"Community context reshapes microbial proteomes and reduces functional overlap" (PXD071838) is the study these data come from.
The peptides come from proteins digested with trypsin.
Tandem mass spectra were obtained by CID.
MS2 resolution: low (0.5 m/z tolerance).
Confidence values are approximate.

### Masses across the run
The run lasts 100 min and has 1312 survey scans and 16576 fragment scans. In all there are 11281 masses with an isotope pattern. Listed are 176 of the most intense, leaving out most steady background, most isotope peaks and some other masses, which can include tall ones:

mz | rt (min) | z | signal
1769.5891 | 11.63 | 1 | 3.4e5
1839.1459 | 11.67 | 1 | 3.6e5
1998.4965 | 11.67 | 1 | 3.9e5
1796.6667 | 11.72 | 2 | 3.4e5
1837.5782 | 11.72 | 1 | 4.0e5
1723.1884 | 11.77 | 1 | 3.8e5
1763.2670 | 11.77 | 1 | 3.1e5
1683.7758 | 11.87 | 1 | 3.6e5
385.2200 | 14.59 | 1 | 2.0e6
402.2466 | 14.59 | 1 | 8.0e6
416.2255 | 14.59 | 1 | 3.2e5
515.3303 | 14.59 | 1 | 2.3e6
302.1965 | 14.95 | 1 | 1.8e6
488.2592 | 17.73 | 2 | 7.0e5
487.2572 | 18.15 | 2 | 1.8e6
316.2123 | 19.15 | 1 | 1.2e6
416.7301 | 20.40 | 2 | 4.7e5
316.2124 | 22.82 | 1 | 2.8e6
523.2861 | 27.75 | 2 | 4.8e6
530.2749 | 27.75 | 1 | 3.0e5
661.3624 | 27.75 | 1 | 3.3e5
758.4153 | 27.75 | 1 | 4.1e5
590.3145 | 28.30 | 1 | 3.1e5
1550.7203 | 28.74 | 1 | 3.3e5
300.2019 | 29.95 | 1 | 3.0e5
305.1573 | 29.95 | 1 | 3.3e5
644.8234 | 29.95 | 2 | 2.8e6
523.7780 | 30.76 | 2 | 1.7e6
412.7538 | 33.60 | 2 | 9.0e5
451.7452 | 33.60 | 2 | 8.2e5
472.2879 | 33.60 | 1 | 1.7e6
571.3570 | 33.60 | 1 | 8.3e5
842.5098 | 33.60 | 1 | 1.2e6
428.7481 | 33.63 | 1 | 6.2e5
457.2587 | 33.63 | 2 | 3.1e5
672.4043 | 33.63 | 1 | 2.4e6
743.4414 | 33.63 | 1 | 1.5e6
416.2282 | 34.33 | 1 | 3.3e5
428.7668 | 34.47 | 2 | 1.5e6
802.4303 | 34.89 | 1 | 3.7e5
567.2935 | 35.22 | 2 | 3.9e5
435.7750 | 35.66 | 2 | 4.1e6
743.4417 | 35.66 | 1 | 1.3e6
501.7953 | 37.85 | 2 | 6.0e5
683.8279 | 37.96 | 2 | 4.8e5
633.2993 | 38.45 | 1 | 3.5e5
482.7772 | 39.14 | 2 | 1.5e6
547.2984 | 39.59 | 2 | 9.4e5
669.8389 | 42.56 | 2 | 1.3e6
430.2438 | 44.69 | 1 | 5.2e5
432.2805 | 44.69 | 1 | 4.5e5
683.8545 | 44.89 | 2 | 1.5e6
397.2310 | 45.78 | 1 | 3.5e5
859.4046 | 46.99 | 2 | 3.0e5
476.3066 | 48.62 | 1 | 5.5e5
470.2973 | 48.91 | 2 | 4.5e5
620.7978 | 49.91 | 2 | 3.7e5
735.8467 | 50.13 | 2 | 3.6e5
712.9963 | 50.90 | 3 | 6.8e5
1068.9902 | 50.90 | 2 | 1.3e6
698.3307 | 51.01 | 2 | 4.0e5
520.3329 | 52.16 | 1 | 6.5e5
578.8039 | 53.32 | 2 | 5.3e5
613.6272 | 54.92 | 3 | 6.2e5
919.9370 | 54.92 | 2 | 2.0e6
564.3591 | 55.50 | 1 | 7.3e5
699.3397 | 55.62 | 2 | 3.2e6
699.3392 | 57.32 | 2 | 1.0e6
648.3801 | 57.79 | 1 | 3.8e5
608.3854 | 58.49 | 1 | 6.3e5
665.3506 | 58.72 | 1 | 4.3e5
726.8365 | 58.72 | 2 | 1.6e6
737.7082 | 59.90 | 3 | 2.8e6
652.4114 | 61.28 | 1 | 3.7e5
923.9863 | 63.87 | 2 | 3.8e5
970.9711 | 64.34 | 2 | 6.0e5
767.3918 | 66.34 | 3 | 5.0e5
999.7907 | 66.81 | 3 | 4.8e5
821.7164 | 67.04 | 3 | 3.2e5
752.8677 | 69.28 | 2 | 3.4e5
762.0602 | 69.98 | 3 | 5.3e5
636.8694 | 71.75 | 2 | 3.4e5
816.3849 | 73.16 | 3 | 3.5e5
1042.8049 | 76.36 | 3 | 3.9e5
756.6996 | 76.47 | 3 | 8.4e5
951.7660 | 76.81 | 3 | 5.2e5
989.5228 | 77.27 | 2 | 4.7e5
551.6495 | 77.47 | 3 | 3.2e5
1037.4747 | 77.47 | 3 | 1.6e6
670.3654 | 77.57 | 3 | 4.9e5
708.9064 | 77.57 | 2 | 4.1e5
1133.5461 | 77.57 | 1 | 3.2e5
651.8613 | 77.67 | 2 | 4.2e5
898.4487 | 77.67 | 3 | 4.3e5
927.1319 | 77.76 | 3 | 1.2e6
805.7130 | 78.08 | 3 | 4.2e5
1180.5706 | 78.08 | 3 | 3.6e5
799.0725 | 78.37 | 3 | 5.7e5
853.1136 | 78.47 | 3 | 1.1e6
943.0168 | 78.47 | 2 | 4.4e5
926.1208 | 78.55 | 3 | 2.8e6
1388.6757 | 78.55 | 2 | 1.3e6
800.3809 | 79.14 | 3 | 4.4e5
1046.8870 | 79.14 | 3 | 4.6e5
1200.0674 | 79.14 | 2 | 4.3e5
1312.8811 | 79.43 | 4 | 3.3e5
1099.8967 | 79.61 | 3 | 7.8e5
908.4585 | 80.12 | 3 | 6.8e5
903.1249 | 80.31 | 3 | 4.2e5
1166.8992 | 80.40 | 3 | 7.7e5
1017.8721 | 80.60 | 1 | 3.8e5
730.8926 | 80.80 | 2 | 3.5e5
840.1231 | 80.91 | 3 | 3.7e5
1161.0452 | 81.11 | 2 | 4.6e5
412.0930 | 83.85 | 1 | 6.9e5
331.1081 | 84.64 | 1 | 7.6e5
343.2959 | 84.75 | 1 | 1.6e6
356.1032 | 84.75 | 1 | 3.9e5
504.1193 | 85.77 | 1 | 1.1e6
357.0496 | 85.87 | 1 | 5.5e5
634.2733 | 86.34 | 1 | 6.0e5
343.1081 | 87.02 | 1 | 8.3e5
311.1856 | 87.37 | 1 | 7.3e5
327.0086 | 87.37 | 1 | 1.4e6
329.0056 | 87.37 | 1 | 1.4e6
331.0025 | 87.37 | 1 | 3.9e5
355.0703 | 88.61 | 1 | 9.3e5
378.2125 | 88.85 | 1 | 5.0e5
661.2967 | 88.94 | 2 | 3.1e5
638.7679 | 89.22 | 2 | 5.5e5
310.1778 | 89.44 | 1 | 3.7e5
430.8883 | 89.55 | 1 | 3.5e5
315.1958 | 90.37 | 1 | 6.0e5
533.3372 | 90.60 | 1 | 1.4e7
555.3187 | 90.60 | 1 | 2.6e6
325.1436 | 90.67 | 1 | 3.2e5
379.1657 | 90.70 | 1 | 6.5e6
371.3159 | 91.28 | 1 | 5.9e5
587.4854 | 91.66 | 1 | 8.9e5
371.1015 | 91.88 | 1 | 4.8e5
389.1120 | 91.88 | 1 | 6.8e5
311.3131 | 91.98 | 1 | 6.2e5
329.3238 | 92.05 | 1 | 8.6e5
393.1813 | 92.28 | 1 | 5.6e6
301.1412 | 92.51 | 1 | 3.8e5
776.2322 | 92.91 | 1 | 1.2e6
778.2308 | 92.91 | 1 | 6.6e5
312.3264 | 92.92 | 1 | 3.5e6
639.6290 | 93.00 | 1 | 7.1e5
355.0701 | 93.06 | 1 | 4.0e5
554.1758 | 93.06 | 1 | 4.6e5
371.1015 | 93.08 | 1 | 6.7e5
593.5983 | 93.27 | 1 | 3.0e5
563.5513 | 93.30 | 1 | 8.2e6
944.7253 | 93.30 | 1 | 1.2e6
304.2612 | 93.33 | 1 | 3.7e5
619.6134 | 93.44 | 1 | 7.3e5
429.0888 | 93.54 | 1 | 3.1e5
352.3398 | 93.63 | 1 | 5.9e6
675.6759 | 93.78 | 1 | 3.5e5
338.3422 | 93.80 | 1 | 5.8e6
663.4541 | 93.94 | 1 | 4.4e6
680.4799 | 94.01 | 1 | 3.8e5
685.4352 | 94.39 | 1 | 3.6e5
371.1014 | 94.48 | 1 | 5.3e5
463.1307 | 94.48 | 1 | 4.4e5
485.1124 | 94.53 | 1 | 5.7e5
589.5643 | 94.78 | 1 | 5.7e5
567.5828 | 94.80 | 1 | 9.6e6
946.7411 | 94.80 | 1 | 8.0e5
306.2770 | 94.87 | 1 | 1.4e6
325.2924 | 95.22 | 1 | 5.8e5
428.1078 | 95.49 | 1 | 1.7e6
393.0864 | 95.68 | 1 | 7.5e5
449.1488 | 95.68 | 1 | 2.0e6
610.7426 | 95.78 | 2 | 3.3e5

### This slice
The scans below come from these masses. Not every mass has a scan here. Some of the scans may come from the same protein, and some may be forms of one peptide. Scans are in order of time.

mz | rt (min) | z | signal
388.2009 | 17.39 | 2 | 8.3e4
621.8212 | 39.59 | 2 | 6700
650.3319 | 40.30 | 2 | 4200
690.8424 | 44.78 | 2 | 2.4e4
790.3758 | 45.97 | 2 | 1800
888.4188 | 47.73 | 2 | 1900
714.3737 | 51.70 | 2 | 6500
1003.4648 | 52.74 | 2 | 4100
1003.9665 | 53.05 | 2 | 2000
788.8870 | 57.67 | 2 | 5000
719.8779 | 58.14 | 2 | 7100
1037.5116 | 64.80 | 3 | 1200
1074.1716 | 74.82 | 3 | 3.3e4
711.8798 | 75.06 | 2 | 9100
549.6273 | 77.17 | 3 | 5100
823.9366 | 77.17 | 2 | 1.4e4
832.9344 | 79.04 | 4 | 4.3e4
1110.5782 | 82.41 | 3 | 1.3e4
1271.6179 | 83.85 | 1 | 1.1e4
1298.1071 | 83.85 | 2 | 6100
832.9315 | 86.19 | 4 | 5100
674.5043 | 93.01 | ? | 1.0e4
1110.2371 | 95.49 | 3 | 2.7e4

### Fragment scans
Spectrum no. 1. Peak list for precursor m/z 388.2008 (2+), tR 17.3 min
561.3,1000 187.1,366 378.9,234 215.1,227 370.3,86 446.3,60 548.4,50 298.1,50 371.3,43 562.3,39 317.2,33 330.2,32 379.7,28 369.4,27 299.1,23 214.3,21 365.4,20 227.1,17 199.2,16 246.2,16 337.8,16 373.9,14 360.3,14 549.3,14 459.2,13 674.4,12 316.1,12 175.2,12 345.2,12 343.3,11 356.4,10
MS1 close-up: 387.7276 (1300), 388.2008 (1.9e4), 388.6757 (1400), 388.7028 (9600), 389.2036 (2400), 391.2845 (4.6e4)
Peak identities: y1 +R at 175.2, y2 +A at 246.2, y3 +A at 317.2, y4 +E at 446.3, y5 +D at 561.3, b2 +TL at 215.1, b3 +D at 330.2, b4 +E at 459.2, a2 at 187.1, p-H2O^2 at 378.9, y5 M+1 at 562.3
Shortlist:
#1 TLDEAAR | secure

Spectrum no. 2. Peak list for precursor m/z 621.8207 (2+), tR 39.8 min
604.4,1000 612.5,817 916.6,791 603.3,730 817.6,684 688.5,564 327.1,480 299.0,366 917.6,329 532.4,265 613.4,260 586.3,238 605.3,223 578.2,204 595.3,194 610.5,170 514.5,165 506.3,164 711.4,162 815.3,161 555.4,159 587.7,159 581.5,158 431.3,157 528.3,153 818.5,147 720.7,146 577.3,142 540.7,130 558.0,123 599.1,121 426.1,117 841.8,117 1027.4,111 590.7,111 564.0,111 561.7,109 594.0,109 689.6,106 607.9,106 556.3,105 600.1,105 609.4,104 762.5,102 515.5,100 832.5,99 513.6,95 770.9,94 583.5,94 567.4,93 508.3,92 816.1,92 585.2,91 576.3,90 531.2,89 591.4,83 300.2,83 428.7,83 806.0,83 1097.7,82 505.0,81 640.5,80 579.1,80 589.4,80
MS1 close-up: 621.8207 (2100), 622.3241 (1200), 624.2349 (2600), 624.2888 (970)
Peak identities: y5 at 431.3, y6 +T at 532.4, y8 +GV at 688.5, y9 +E at 817.6, y10 +V at 916.6, b2 +YY at 327.1, b4 +VE at 555.4, b5 +G at 612.5, b6 +V at 711.4, b5 M+1 at 613.4, y8 M+1 at 689.6, y9 M+1 at 818.5, y10 M+1 at 917.6
Shortlist:
#1 YYVEGVTGGAVK | secure

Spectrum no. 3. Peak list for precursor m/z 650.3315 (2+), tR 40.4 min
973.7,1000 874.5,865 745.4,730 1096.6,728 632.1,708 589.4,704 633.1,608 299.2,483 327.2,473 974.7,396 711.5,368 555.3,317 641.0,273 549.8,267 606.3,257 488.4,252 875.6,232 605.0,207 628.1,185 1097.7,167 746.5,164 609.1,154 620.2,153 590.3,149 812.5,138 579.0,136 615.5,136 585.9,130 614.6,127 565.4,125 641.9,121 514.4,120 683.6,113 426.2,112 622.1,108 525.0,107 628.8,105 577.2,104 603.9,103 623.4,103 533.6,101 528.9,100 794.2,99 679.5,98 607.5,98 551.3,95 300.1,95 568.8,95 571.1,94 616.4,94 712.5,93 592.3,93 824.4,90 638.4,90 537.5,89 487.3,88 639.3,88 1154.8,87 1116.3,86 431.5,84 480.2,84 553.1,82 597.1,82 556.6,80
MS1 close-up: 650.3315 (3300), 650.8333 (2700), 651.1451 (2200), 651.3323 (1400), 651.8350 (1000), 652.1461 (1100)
Against scan 2, this peptide measures about 57.02 Da heavier. Shared peaks include that scan's b2, b4 and b6. Shifted by that mass: scan 2's y5 to 488.4 (y6 here), y6 to 589.4 (y7 here), y8 to 745.4 (y9 here), y9 to 874.5 (y10 here), y10 to 973.7 (y11 here).
Peak identities: y5 at 431.5, y6 +G at 488.4, y7 +T at 589.4, y9 +GV at 745.4, y10 +E at 874.5, y11 +V at 973.7, b2 +YY at 327.2, b3 +V at 426.2, b4 +E at 555.3, b6 +GV at 711.5, b7 +T at 812.5, b11 at 1096.6, a2 at 299.2, y7 M+1 at 590.3, b6 M+1 at 712.5, y9 M+1 at 746.5, y10 M+1 at 875.6, y11 M+1 at 974.7, b11 M+1 at 1097.7
Shortlist:
#1 YYVEGVTGGAVKG | secure

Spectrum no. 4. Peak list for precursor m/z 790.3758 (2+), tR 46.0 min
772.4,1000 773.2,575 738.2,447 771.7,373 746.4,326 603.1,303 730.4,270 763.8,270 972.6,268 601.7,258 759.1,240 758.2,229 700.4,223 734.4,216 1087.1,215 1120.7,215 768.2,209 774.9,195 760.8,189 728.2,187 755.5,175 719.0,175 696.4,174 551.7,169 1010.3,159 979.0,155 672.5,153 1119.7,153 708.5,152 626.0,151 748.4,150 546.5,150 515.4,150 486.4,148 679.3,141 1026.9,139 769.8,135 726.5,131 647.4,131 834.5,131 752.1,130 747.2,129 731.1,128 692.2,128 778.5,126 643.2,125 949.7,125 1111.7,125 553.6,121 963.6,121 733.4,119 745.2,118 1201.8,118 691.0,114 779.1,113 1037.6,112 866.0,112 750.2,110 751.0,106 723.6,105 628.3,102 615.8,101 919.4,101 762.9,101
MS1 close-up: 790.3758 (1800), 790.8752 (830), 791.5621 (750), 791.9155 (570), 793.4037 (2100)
Peak identities: y4 at 486.4, y6 +AD at 672.5, y9 +ADN at 972.6, y10 +M[Oxidation] at 1119.7, y11^2 +M at 626.0, b6 at 679.3
Shortlist:
#1 ITDMM[Oxidation]ADNADVVIR | probable
#2 ITDM[Oxidation]MADNADVVIR | outside chance
Localization is not certain.

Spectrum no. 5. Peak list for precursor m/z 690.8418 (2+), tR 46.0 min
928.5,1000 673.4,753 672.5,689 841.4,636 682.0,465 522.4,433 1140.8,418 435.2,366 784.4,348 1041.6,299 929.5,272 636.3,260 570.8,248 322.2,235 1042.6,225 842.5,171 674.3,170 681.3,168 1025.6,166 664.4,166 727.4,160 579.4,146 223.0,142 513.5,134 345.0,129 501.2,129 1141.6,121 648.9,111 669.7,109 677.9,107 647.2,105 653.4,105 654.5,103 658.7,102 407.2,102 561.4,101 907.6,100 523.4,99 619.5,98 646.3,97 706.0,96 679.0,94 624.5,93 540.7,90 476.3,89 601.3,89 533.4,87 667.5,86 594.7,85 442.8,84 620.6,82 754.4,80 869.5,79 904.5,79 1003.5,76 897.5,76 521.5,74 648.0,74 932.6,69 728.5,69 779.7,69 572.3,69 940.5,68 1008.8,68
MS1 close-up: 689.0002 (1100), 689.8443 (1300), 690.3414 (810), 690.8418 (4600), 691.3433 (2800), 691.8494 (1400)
Peak identities: none
Shortlist: not identified

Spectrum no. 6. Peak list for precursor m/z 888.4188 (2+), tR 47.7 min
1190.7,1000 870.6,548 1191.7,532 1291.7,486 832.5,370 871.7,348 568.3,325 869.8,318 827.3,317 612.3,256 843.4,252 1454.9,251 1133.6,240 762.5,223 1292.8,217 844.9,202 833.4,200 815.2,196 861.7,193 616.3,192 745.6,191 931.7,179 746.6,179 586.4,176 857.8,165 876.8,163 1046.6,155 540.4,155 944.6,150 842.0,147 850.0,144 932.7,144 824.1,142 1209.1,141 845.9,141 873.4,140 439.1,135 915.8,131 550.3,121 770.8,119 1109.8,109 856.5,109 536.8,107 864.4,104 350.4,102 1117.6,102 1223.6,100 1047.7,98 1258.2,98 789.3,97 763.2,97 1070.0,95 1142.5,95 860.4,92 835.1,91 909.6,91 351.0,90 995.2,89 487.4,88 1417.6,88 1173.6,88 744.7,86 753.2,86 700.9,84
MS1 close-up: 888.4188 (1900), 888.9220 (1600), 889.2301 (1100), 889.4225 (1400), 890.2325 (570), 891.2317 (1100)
Peak identities: y4 at 487.4, y5 +E at 616.3, y6 +E at 745.6, y7 +S at 832.5, y8 +V at 931.7, y9 +D at 1046.6, y10 +S at 1133.6, y11 +G at 1190.7, y12 +T at 1291.7, y13 +Y at 1454.9, b5 at 586.4, b9 at 944.6, y11-NH3 at 1173.6, b5-H2O at 568.3, b8-H2O at 827.3, b11-H2O at 1142.5, y7 M+1 at 833.4, y9 M+1 at 1047.7, y11 M+1 at 1191.7, y12 M+1 at 1292.8
Shortlist:
#1 YASYTGSDVSEENLIK | secure

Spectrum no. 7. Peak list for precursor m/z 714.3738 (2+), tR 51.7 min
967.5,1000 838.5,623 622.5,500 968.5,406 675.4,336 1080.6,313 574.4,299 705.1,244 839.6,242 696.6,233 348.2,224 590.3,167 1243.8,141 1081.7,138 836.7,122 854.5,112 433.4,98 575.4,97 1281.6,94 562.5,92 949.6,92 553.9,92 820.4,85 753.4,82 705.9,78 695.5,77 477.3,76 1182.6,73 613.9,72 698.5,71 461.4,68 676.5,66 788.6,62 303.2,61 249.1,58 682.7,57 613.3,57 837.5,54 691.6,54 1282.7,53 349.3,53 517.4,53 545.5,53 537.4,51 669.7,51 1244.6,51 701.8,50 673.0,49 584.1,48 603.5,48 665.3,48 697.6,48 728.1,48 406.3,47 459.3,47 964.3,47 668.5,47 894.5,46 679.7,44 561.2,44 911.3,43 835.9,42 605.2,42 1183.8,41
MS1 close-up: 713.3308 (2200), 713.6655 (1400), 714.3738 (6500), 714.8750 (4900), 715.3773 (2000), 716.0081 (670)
Peak identities: y5 at 517.4, y6 +G at 574.4, y7 +T at 675.4, y8 +Y at 838.5, y9 +E at 967.5, y10 +I at 1080.6, y11 +Y at 1243.8, y11^2 at 622.5, b3 +IAY at 348.2, b4 +I at 461.4, b5 +E at 590.3, b6 +Y at 753.4, b7 +T at 854.5, b11 at 1182.6, b12 +V at 1281.6, a4 at 433.4, a5 at 562.5, y6 M+1 at 575.4, y7 M+1 at 676.5, y8 M+1 at 839.6, y9 M+1 at 968.5, y10 M+1 at 1081.7, b11 M+1 at 1183.8, b12 M+1 at 1282.7
Shortlist:
#1 IAYIEYTGDGVVK | secure

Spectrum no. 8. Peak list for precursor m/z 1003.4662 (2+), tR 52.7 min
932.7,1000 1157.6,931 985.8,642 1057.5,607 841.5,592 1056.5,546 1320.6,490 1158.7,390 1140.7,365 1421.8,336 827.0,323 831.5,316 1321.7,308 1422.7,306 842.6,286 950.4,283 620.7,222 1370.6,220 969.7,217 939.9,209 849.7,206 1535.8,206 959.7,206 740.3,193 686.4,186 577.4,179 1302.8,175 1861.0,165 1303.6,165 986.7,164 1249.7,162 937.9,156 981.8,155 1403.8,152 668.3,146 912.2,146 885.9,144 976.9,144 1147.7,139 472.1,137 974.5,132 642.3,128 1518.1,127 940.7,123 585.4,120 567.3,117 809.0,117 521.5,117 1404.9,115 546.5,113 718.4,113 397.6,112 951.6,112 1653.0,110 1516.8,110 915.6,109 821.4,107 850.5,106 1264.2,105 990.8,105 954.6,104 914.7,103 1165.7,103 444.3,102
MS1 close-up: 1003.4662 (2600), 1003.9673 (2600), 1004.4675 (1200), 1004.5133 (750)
Peak identities: y5 at 577.4, y6 +Y at 740.3, y7 +T at 841.5, y8 +Q at 969.7, y9 +S at 1056.5, y10 +T at 1157.6, y11 +Y at 1320.6, y12 +T at 1421.8, b5 at 472.1, b6 +L at 585.4, b7 +T at 686.4, b8 +Y at 849.7, b9 +T at 950.4, b11 +SQ at 1165.7, b6-H2O at 567.3, b7-H2O at 668.3, b8-H2O at 831.5, b9-H2O at 932.7, b11-H2O at 1147.7, b12-NH3 at 1249.7, a8 at 821.4, a5 or y4-H2O at 444.3, y13-H2O or a14 at 1516.8, y7 M+1 at 842.6, b9 M+1 at 951.6, y10 M+1 at 1158.7, y11 M+1 at 1321.7, y12 M+1 at 1422.7
Shortlist:
#1 GSVEVLTYTSQTYDEDAK | secure

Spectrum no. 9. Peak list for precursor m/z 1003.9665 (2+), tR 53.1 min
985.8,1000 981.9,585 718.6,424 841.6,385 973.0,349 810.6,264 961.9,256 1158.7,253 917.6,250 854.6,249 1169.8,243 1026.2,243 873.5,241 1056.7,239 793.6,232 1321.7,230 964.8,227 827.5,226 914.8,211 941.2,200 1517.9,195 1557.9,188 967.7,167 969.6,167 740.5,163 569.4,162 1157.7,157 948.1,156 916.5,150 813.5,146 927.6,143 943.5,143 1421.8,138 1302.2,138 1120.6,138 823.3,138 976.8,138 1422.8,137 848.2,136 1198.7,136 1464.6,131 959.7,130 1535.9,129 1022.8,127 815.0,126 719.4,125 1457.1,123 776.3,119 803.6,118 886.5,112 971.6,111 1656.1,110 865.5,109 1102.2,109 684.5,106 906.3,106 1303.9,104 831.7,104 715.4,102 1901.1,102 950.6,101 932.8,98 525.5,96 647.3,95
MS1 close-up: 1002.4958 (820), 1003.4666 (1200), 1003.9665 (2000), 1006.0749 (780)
Peak identities: y6 at 740.5, y7 +T at 841.6, y8 +Q at 969.6, y9 +S at 1056.7, y10 +T at 1157.7, y12 +TY at 1421.8, b9 at 950.6, y13-NH3 at 1517.9, b8-H2O at 831.7, y12 M+1 at 1422.8
Shortlist:
#1 GSVEVLTYTSQTYDEDAK selected as M+1 | probable

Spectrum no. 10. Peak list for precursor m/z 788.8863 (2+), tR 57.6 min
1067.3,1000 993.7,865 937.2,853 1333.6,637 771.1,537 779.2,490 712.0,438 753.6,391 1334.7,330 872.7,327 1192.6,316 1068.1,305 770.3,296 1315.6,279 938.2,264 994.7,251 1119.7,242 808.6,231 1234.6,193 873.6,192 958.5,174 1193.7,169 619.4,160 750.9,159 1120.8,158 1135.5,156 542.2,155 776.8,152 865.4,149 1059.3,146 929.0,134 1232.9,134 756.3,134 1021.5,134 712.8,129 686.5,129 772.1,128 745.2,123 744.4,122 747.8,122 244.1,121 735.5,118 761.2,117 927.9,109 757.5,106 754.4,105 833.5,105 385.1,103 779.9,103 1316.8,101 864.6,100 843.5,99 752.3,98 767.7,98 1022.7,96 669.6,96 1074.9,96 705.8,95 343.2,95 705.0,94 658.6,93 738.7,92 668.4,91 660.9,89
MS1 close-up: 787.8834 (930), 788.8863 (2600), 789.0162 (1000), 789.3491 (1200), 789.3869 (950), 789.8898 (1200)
Peak identities: y2 +PK at 244.1, y3 +V at 343.2, y5 +YL at 619.4, y7 +VD at 833.5, y9 +GM at 1021.5, y11 +GG at 1135.5, y12 +G at 1192.6, y14^2 +SE at 705.0, y15^2 +P at 753.6, b4 at 385.1, b9 at 744.4, b10 +V at 843.5, b11 +D at 958.5, b13 +YL at 1234.6, b14 +V at 1333.6, b14-H2O at 1315.6, p-H2O^2 at 779.9, y12 M+1 at 1193.7, b14-H2O M+1 at 1316.8, b14 M+1 at 1334.7
Shortlist:
#1 APSEGGGGMVDYLVPK | secure

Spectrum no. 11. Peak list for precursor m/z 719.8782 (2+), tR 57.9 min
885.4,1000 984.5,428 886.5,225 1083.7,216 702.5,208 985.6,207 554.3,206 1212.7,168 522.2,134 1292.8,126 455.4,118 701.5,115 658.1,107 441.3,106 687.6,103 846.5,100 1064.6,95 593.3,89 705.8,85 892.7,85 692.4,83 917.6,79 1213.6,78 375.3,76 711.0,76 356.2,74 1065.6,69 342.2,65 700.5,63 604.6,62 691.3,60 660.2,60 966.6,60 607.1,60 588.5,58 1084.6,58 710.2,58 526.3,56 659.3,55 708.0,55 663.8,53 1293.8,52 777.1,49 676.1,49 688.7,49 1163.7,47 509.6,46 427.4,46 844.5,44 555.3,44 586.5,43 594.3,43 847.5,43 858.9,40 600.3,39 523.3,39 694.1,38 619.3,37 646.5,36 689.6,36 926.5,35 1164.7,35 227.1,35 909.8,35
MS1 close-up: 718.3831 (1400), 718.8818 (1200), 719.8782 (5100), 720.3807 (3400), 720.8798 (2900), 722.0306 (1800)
Peak identities: y3 +VEK at 375.3, y4 +M[Oxidation] at 522.2, y5 +A at 593.3, y7 +YE at 885.4, y8 +V at 984.5, y9 +V at 1083.7, y10 +E at 1212.7, y10^2 at 607.1, b2 +IL at 227.1, b3 +E at 356.2, b4 +V at 455.4, b5 +V at 554.3, b7 +YE at 846.5, b8 +A at 917.6, b9 +M[Oxidation] at 1064.6, b10 +V at 1163.7, b11 +E at 1292.8, y8-H2O at 966.6, a4 at 427.4, a5 at 526.3, p-H2O^2 at 711.0, y4 M+1 at 523.3, b5 M+1 at 555.3, y5 M+1 at 594.3, b7 M+1 at 847.5, y7 M+1 at 886.5, y8 M+1 at 985.6, y9 M+1 at 1084.6, b10 M+1 at 1164.7, y10 M+1 at 1213.6, b11 M+1 at 1293.8
Shortlist:
#1 ILEVVYEAM[Oxidation]VEK | secure

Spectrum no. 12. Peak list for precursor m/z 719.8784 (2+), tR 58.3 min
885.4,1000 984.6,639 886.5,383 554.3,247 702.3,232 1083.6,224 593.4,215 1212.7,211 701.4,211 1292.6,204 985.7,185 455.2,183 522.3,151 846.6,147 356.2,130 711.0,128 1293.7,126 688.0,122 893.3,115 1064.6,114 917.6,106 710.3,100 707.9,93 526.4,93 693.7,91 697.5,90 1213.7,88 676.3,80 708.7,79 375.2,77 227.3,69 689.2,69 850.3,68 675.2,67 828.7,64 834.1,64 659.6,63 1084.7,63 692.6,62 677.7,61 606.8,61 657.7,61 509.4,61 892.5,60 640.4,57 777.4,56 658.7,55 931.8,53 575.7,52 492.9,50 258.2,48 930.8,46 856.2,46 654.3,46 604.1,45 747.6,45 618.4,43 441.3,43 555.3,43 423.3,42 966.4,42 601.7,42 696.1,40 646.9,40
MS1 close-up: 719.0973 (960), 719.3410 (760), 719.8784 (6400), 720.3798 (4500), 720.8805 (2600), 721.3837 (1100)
Same precursor as scan 11 and at about the same time. The peaks in common include that scan's y3, y4, y5, y7, y8, y9, y10 and y10^2.
Peak identities: y3 +VEK at 375.2, y4 +M[Oxidation] at 522.3, y5 +A at 593.4, y7 +YE at 885.4, y8 +V at 984.6, y8^2 at 492.9, y9 +V at 1083.6, y10 +E at 1212.7, y10^2 at 606.8, b2 +IL at 227.3, b3 +E at 356.2, b4 +V at 455.2, b5 +V at 554.3, b7 +YE at 846.6, b8 +A at 917.6, b9 +M[Oxidation] at 1064.6, b11 +VE at 1292.6, y2-H2O at 258.2, y8-H2O at 966.4, b7-H2O at 828.7, a5 at 526.4, p-H2O^2 at 711.0, b5 M+1 at 555.3, y7 M+1 at 886.5, y8 M+1 at 985.7, y9 M+1 at 1084.7, y10 M+1 at 1213.7, b11 M+1 at 1293.7
Shortlist:
#1 ILEVVYEAM[Oxidation]VEK | secure

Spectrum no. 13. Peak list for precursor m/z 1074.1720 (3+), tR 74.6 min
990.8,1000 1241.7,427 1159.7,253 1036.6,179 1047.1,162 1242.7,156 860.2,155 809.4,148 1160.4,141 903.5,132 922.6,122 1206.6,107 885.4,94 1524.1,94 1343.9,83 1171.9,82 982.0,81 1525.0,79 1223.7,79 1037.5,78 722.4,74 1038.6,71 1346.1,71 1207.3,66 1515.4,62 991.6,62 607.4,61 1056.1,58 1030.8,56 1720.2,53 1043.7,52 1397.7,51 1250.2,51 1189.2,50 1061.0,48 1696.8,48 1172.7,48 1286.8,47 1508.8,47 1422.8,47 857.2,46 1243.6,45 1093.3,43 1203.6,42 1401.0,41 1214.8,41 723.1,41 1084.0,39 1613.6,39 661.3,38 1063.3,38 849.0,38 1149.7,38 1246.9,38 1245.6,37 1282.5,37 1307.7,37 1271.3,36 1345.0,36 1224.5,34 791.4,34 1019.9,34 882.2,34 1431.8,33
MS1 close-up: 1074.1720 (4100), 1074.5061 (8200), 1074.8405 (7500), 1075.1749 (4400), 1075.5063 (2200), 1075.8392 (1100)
Peak identities: y5 at 607.4, y6 +D at 722.4, y7 +S at 809.4, y8 +L at 922.6, y9 +N at 1036.6, y10 +L at 1149.7, y15 at 1696.8, y15^2 at 849.0, y18^2 +PSV at 990.8, y19^2 +L at 1047.1, y21^2 +PQ at 1159.7, b8 at 903.5, b11 +PQL at 1241.7, b22^2 at 1206.6, b23^2 +S at 1250.2, b24^2 +D at 1307.7, b28^2 at 1524.1, y7-H2O at 791.4, b8-H2O at 885.4, b11-H2O at 1223.7, y9 M+1 at 1037.5, b11 M+1 at 1242.7
Shortlist:
#1 VELTEEDSPQLPSVSDESELNLSDGEFVR | probable

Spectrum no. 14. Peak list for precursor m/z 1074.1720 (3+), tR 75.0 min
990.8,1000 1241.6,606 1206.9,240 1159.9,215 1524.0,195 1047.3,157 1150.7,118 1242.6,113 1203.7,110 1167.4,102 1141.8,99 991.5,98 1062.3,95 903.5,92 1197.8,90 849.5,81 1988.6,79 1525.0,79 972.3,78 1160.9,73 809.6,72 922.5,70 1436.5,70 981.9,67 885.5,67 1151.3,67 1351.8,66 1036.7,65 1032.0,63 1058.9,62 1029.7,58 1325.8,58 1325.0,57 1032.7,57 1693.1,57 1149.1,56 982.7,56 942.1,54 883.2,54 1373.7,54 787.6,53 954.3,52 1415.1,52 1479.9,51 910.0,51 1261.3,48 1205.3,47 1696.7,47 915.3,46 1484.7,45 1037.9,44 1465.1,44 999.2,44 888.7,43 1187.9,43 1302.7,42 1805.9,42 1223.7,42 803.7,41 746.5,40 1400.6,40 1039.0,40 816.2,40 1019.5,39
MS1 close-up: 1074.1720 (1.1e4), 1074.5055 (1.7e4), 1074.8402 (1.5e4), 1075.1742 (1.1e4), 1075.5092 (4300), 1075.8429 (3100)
Same precursor as scan 13 and at about the same time. The peaks in common include that scan's b11, b22^2, b28^2, y7, y8, y18^2, y19^2 and y21^2.
Peak identities: y7 at 809.6, y8 +L at 922.5, y17^2 at 942.1, y18^2 +P at 990.8, y19^2 +L at 1047.3, y21^2 +PQ at 1159.9, b8 at 903.5, b11 +PQL at 1241.6, b18^2 at 972.3, b22^2 at 1206.9, b28^2 at 1524.0, b8-H2O at 885.5, b11-H2O at 1223.7, b22-H2O^2 at 1197.8, b11 M+1 at 1242.6
Shortlist:
#1 VELTEEDSPQLPSVSDESELNLSDGEFVR | probable

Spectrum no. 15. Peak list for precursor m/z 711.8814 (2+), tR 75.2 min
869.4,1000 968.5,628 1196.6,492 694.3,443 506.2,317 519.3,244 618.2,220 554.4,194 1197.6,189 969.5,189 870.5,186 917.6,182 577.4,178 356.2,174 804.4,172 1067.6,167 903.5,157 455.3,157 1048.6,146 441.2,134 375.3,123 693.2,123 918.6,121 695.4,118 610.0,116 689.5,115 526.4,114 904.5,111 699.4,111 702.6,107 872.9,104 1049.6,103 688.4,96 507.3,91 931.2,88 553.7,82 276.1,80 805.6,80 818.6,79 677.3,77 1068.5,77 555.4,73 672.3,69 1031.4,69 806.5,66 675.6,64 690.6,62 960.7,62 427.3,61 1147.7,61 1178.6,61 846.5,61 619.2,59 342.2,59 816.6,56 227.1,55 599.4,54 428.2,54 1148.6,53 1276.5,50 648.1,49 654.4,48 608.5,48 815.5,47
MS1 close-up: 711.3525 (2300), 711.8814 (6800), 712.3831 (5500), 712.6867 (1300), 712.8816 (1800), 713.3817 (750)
Compared with scan 11, this peptide measures about 15.99 Da lighter. The peaks in common include scan 11's b2, b3, b4, b5, b7, b8 and y3. Moved by the same mass: that scan's b9 to 1048.6, b10 to 1147.7, y4 to 506.2, y5 to 577.4, y7 to 869.4.
Peak identities: y2 +EK at 276.1, y3 +V at 375.3, y4 +M at 506.2, y5 +A at 577.4, y7 +YE at 869.4, y8 +V at 968.5, y9 +V at 1067.6, y10 +E at 1196.6, b2 +IL at 227.1, b3 +E at 356.2, b4 +V at 455.3, b5 +V at 554.4, b7 +YE at 846.5, b8 +A at 917.6, b9 +M at 1048.6, b10 +V at 1147.7, y6-H2O at 688.4, y10-H2O at 1178.6, b6-H2O at 699.4, a4 at 427.3, a5 at 526.4, a6 or y6-NH3 at 689.5, y4 M+1 at 507.3, b5 M+1 at 555.4, y7 M+1 at 870.5, b8 M+1 at 918.6, y8 M+1 at 969.5, b9 M+1 at 1049.6, y9 M+1 at 1068.5, b10 M+1 at 1148.6, y10 M+1 at 1197.6
Shortlist:
#1 ILEVVYEAMVEK | secure

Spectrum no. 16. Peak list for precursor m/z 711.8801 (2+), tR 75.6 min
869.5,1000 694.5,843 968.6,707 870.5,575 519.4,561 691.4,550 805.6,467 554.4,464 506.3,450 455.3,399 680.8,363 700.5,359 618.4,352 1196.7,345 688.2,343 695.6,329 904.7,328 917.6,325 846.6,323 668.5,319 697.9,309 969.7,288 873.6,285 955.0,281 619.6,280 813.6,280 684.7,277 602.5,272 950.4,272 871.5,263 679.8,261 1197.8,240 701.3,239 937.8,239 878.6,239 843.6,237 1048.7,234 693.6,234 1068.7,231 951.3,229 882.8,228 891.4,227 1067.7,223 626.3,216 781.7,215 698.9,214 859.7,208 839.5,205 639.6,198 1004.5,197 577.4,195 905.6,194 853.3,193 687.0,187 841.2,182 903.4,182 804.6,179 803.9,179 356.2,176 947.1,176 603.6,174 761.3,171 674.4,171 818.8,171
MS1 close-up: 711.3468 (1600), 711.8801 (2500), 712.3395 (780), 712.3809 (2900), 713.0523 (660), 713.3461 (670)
The same precursor as scan 15 and at about the same time. Recurring here: that scan's b8, b9, y4, y5, y7, y8, y9 and y10.
Peak identities: y4 at 506.3, y5 +A at 577.4, y7 +YE at 869.5, y8 +V at 968.6, y9 +V at 1067.7, y10 +E at 1196.7, b3 +ILE at 356.2, b4 +V at 455.3, b5 +V at 554.4, b7 +YE at 846.6, b8 +A at 917.6, b9 +M at 1048.7, y7 M+1 at 870.5, y8 M+1 at 969.7, y10 M+1 at 1197.8
Shortlist:
#1 ILEVVYEAMVEK | secure

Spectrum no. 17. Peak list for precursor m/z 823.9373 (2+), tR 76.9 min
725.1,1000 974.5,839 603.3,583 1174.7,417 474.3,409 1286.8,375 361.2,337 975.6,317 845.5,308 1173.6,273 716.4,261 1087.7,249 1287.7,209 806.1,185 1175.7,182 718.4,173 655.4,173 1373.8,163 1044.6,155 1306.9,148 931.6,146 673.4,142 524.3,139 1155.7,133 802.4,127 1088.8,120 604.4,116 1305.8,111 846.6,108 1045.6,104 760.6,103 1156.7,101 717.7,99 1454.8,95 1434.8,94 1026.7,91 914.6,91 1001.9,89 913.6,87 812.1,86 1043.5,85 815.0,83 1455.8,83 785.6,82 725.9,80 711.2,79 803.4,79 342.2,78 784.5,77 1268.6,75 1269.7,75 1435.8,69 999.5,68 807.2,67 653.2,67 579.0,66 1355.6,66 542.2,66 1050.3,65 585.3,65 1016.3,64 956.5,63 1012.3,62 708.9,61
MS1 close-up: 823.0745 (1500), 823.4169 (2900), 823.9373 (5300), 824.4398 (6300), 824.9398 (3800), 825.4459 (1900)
Peak identities: y3 +SVR at 361.2, y4 +L at 474.3, y5 +E at 603.3, y6 +L at 716.4, y7 +E at 845.5, y8 +E at 974.5, y9 +I at 1087.7, y10 +S at 1174.7, y11 +M at 1305.8, y11^2 at 653.2, y12 +E at 1434.8, b3 +VLE at 342.2, b6 +MSI at 673.4, b7 +E at 802.4, b8 +E at 931.6, b9 +L at 1044.6, b10 +E at 1173.6, b11 +L at 1286.8, b12 +S at 1373.8, y5-H2O at 585.3, y8-H2O at 956.5, y10-H2O^2 at 579.0, y12-H2O^2 at 708.9, b5-H2O at 542.2, b6-H2O at 655.4, b7-H2O at 784.5, b10-H2O at 1155.7, b11-H2O at 1268.6, b12-H2O at 1355.6, b13-H2O at 1454.8, p-H2O^2 at 815.0, y5 M+1 at 604.4, b7 M+1 at 803.4, y7 M+1 at 846.6, y8 M+1 at 975.6, b9 M+1 at 1045.6, y9 M+1 at 1088.8, b10-H2O M+1 at 1156.7, y10 M+1 at 1175.7, y12 M+1 at 1435.8, b13-H2O M+1 at 1455.8
Shortlist:
#1 VLEMSIEELELSVR | secure

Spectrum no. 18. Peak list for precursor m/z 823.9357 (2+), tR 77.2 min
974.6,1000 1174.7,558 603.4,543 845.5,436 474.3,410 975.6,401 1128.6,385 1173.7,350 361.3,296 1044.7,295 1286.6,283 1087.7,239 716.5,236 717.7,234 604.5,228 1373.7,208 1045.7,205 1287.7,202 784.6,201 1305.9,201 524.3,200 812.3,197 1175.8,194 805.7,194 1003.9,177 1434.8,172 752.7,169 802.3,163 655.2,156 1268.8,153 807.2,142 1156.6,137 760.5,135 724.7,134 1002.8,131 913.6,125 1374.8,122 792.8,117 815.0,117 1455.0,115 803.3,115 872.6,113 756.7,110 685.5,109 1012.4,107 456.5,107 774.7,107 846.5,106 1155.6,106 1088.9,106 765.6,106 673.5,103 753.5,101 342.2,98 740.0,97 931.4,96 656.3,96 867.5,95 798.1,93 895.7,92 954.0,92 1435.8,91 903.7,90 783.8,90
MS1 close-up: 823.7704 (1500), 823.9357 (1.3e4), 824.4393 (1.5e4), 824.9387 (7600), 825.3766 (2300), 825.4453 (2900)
The same precursor as scan 17 and at about the same time. Shared peaks include scan 17's y4, y5, y6, y7, y8, y9, y10 and y12.
Peak identities: y3 +SVR at 361.3, y4 +L at 474.3, y5 +E at 603.4, y6 +L at 716.5, y7 +E at 845.5, y8 +E at 974.6, y9 +I at 1087.7, y10 +S at 1174.7, y12 +EM at 1434.8, y13^2 +L at 774.7, b3 +VLE at 342.2, b6 +MSI at 673.5, b8 +EE at 931.4, b10 +LE at 1173.7, b11 +L at 1286.6, b12 +S at 1373.7, b8-H2O at 913.6, b10-H2O at 1155.6, b11-H2O at 1268.8, p-H2O^2 at 815.0, y5 M+1 at 604.5, y7 M+1 at 846.5, y8 M+1 at 975.6, y10 M+1 at 1175.8, b12 M+1 at 1374.8, y12 M+1 at 1435.8
Shortlist:
#1 VLEMSIEELELSVR | secure

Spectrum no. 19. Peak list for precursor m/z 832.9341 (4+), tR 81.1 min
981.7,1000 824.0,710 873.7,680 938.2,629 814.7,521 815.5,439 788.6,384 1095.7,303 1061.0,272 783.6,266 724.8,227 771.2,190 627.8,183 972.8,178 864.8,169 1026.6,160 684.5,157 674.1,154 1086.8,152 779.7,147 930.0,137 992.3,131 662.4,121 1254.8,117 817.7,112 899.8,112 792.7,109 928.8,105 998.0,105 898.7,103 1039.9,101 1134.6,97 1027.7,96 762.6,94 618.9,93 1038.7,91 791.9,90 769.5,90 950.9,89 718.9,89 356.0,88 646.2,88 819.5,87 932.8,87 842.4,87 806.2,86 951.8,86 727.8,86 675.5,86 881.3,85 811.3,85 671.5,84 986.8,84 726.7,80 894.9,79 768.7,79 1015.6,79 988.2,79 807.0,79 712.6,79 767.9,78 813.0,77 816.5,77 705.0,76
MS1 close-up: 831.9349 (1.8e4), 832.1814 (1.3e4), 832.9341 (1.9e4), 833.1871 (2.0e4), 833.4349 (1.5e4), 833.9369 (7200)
Peak identities: y12^2 at 674.1, y14^2 +QT at 788.6, y15^2 +A at 824.0, y16^2 +V at 873.7, y17^2 +E at 938.2, y18^2 +S at 981.7, y20^2 +DL at 1095.7, y21^3 +I at 768.7, y22^3 +F at 817.7, b9 at 1026.6, b11 +ID at 1254.8, b11^2 at 627.8, b12^2 +L at 684.5, b14^2 +SE at 792.7, b15^2 +V at 842.4, b18^2 +AQT at 992.3, b21^2 +ADV at 1134.6
Shortlist:
#1 VLSEHLSLFIDLSEVAQTADVITDKEDNVK | secure

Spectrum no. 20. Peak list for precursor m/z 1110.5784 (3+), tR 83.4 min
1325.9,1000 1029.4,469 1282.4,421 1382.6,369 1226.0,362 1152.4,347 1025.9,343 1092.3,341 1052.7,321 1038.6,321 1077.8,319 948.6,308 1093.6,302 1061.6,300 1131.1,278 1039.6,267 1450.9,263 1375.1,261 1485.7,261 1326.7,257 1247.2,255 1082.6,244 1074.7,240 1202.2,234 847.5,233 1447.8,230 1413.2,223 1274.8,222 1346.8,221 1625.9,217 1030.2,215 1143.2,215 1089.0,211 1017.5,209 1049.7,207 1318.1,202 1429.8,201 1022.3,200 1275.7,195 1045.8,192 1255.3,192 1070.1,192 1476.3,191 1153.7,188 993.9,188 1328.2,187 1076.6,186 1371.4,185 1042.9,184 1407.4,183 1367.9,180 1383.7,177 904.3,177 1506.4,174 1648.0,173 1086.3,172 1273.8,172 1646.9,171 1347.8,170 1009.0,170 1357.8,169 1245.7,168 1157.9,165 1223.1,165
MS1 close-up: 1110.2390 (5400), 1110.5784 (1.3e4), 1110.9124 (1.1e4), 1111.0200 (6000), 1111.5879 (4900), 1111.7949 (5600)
Peak identities: y7 at 847.5, y8 +T at 948.6, y9 +I at 1061.6, y12 +ADV at 1346.8, y13 +T at 1447.8, y15 +AQ at 1646.9, y21^2 at 1152.4, y22^2 +F at 1226.0, y23^2 +L at 1282.4, y24^2 +S at 1325.9, y25^2 +L at 1382.6, y26^2 +H at 1450.9, b12 at 1367.9, b27^2 at 1485.7, y13-H2O at 1429.8, y12 M+1 at 1347.8, y15 M+1 at 1648.0
Shortlist:
#1 VLSEHLSLFIDLSEVAQTADVITDKEDNVK selected as M+1 | probable
#2 VLSEHLSLFIDLSEVAQ[Deamidated]TADVITDKEDNVK | outside chance
A deamidated peptide is hard to tell from a heavier isotope of the unmodified one.

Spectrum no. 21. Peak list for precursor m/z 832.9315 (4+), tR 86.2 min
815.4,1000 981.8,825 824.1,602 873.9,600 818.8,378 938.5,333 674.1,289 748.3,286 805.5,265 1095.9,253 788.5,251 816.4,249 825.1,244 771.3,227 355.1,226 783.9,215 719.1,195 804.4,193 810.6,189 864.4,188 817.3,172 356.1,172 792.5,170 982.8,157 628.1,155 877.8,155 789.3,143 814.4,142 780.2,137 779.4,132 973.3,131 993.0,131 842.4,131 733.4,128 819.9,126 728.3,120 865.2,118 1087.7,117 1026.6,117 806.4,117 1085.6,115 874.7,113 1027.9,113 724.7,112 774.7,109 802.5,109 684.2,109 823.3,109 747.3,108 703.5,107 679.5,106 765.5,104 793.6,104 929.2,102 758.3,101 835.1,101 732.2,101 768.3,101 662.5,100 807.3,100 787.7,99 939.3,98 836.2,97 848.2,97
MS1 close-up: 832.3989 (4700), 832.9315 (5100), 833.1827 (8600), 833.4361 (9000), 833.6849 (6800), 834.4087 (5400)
The same precursor as scan 19, but 5 min later. The peaks in common include that scan's b9, b11^2, b14^2, y15^2, y16^2, y17^2 and y18^2.
Peak identities: y6 at 732.2, y15^2 at 824.1, y16^2 +V at 873.9, y17^2 +E at 938.5, y18^2 +S at 981.8, b6 at 679.5, b9 +SLF at 1026.6, b11^2 +ID at 628.1, b14^2 +LSE at 792.5, b16^2 +VA at 877.8
Shortlist:
#1 VLSEHLSLFIDLSEVAQTADVITDKEDNVK | probable

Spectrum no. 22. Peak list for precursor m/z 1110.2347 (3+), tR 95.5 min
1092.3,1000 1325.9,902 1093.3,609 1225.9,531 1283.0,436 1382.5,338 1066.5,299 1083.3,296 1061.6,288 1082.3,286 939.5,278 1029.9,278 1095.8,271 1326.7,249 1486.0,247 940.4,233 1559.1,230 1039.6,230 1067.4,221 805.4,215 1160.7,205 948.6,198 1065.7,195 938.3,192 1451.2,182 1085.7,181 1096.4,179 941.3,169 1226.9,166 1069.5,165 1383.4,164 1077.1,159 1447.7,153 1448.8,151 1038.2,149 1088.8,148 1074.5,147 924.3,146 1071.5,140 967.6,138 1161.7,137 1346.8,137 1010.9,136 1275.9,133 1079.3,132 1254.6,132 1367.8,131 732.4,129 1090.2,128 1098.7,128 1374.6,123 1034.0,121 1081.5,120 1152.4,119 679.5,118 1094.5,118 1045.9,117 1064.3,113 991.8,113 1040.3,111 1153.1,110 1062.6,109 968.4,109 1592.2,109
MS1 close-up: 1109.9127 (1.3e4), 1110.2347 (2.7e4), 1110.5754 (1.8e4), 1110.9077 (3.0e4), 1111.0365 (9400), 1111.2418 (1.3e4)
Same neutral mass as scan 21, at another charge, but 9 min later. Recurring here: scan 21's b6, y6 and y17^2.
Peak identities: y6 at 732.4, y8 +TD at 948.6, y9 +I at 1061.6, y10 +V at 1160.7, y11 +D at 1275.9, y12 +A at 1346.8, y13 +T at 1447.7, y17^2 at 938.3, y19^2 +LS at 1038.2, y20^2 +D at 1095.8, y21^2 +I at 1152.4, y22^2 +F at 1225.9, y24^2 +SL at 1325.9, y25^2 +L at 1382.5, y28^2 +SEH at 1559.1, b6 at 679.5, b11 at 1254.6, b12 +L at 1367.8, b29^2 at 1592.2, y9 M+1 at 1062.6, y10 M+1 at 1161.7, y13 M+1 at 1448.8
Shortlist:
#1 VLSEHLSLFIDLSEVAQTADVITDKEDNVK | probable

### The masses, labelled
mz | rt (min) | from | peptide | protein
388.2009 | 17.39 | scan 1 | TLDEAAR | Arabinogalactan oligomer / maltooligosaccharide transport system permease protein (A0A1M6BEH7)
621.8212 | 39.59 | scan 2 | YYVEGVTGGAVK | Arabinogalactan oligomer / maltooligosaccharide transport system permease protein (A0A1M6BEH7)
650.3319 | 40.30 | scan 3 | YYVEGVTGGAVKG | Arabinogalactan oligomer / maltooligosaccharide transport system permease protein (A0A1M6BEH7)
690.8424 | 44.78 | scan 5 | unlabelled | -
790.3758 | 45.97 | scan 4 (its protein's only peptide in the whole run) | ITDMM[Oxidation]ADNADVVIR (site uncertain) | purA (rests on one peptide)
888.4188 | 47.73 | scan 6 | YASYTGSDVSEENLIK | Enterochelin esterase (A0A1M5Z2G1)
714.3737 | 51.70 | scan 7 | IAYIEYTGDGVVK | rpoA
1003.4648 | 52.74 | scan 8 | GSVEVLTYTSQTYDEDAK | Enterochelin esterase (A0A1M5Z2G1)
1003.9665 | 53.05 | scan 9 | GSVEVLTYTSQTYDEDAK selected as M+1 | Enterochelin esterase (A0A1M5Z2G1)
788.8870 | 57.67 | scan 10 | APSEGGGGMVDYLVPK | Arabinogalactan oligomer / maltooligosaccharide transport system permease protein (A0A1M6BEH7)
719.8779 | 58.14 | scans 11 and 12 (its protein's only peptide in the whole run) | ILEVVYEAM[Oxidation]VEK | UPF0297 protein SAMN02745229_02078 (A0A1M5Z8Z2) (rests on one peptide)
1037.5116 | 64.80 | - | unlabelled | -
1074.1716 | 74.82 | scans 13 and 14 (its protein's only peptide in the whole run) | VELTEEDSPQLPSVSDESELNLSDGEFVR | HicB_like antitoxin of toxin-antitoxin system (A0A1M6BWF8) (rests on one peptide)
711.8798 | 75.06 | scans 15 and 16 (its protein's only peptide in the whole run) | ILEVVYEAMVEK | UPF0297 protein SAMN02745229_02078 (A0A1M5Z8Z2) (rests on one peptide)
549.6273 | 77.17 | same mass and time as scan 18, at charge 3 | VLEMSIEELELSVR | rpoA
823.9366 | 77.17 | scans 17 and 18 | VLEMSIEELELSVR | rpoA
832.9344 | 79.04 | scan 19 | VLSEHLSLFIDLSEVAQTADVITDKEDNVK | rpoA
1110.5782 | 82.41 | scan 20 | VLSEHLSLFIDLSEVAQTADVITDKEDNVK selected as M+1 | rpoA
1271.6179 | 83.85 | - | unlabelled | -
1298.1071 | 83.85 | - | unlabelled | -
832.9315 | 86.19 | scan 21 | VLSEHLSLFIDLSEVAQTADVITDKEDNVK | rpoA
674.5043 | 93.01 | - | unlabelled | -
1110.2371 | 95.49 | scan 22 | VLSEHLSLFIDLSEVAQTADVITDKEDNVK | rpoA

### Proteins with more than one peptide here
- Scans 1, 2, 3 and 10: 4 peptides of Arabinogalactan oligomer / maltooligosaccharide transport system permease protein (SAMN02745229_03144, A0A1M6BEH7, Butyrivibrio fibrisolvens). These scans cover residues 43-58, 177-183 and 277-289 of its 289 residues.
- Scans 6, 8 and 9: 2 peptides of Enterochelin esterase (SAMN02745229_01919, A0A1M5Z2G1, Butyrivibrio fibrisolvens). These scans cover residues 19-36 and 136-151 of its 282 residues.
- Scans 7, 17, 18, 19, 20, 21 and 22: 3 peptides of DNA-directed RNA polymerase subunit alpha (rpoA, A0A1M5ZS54, Butyrivibrio fibrisolvens). These scans cover residues 98-110, 219-248 and 251-264 of its 323 residues.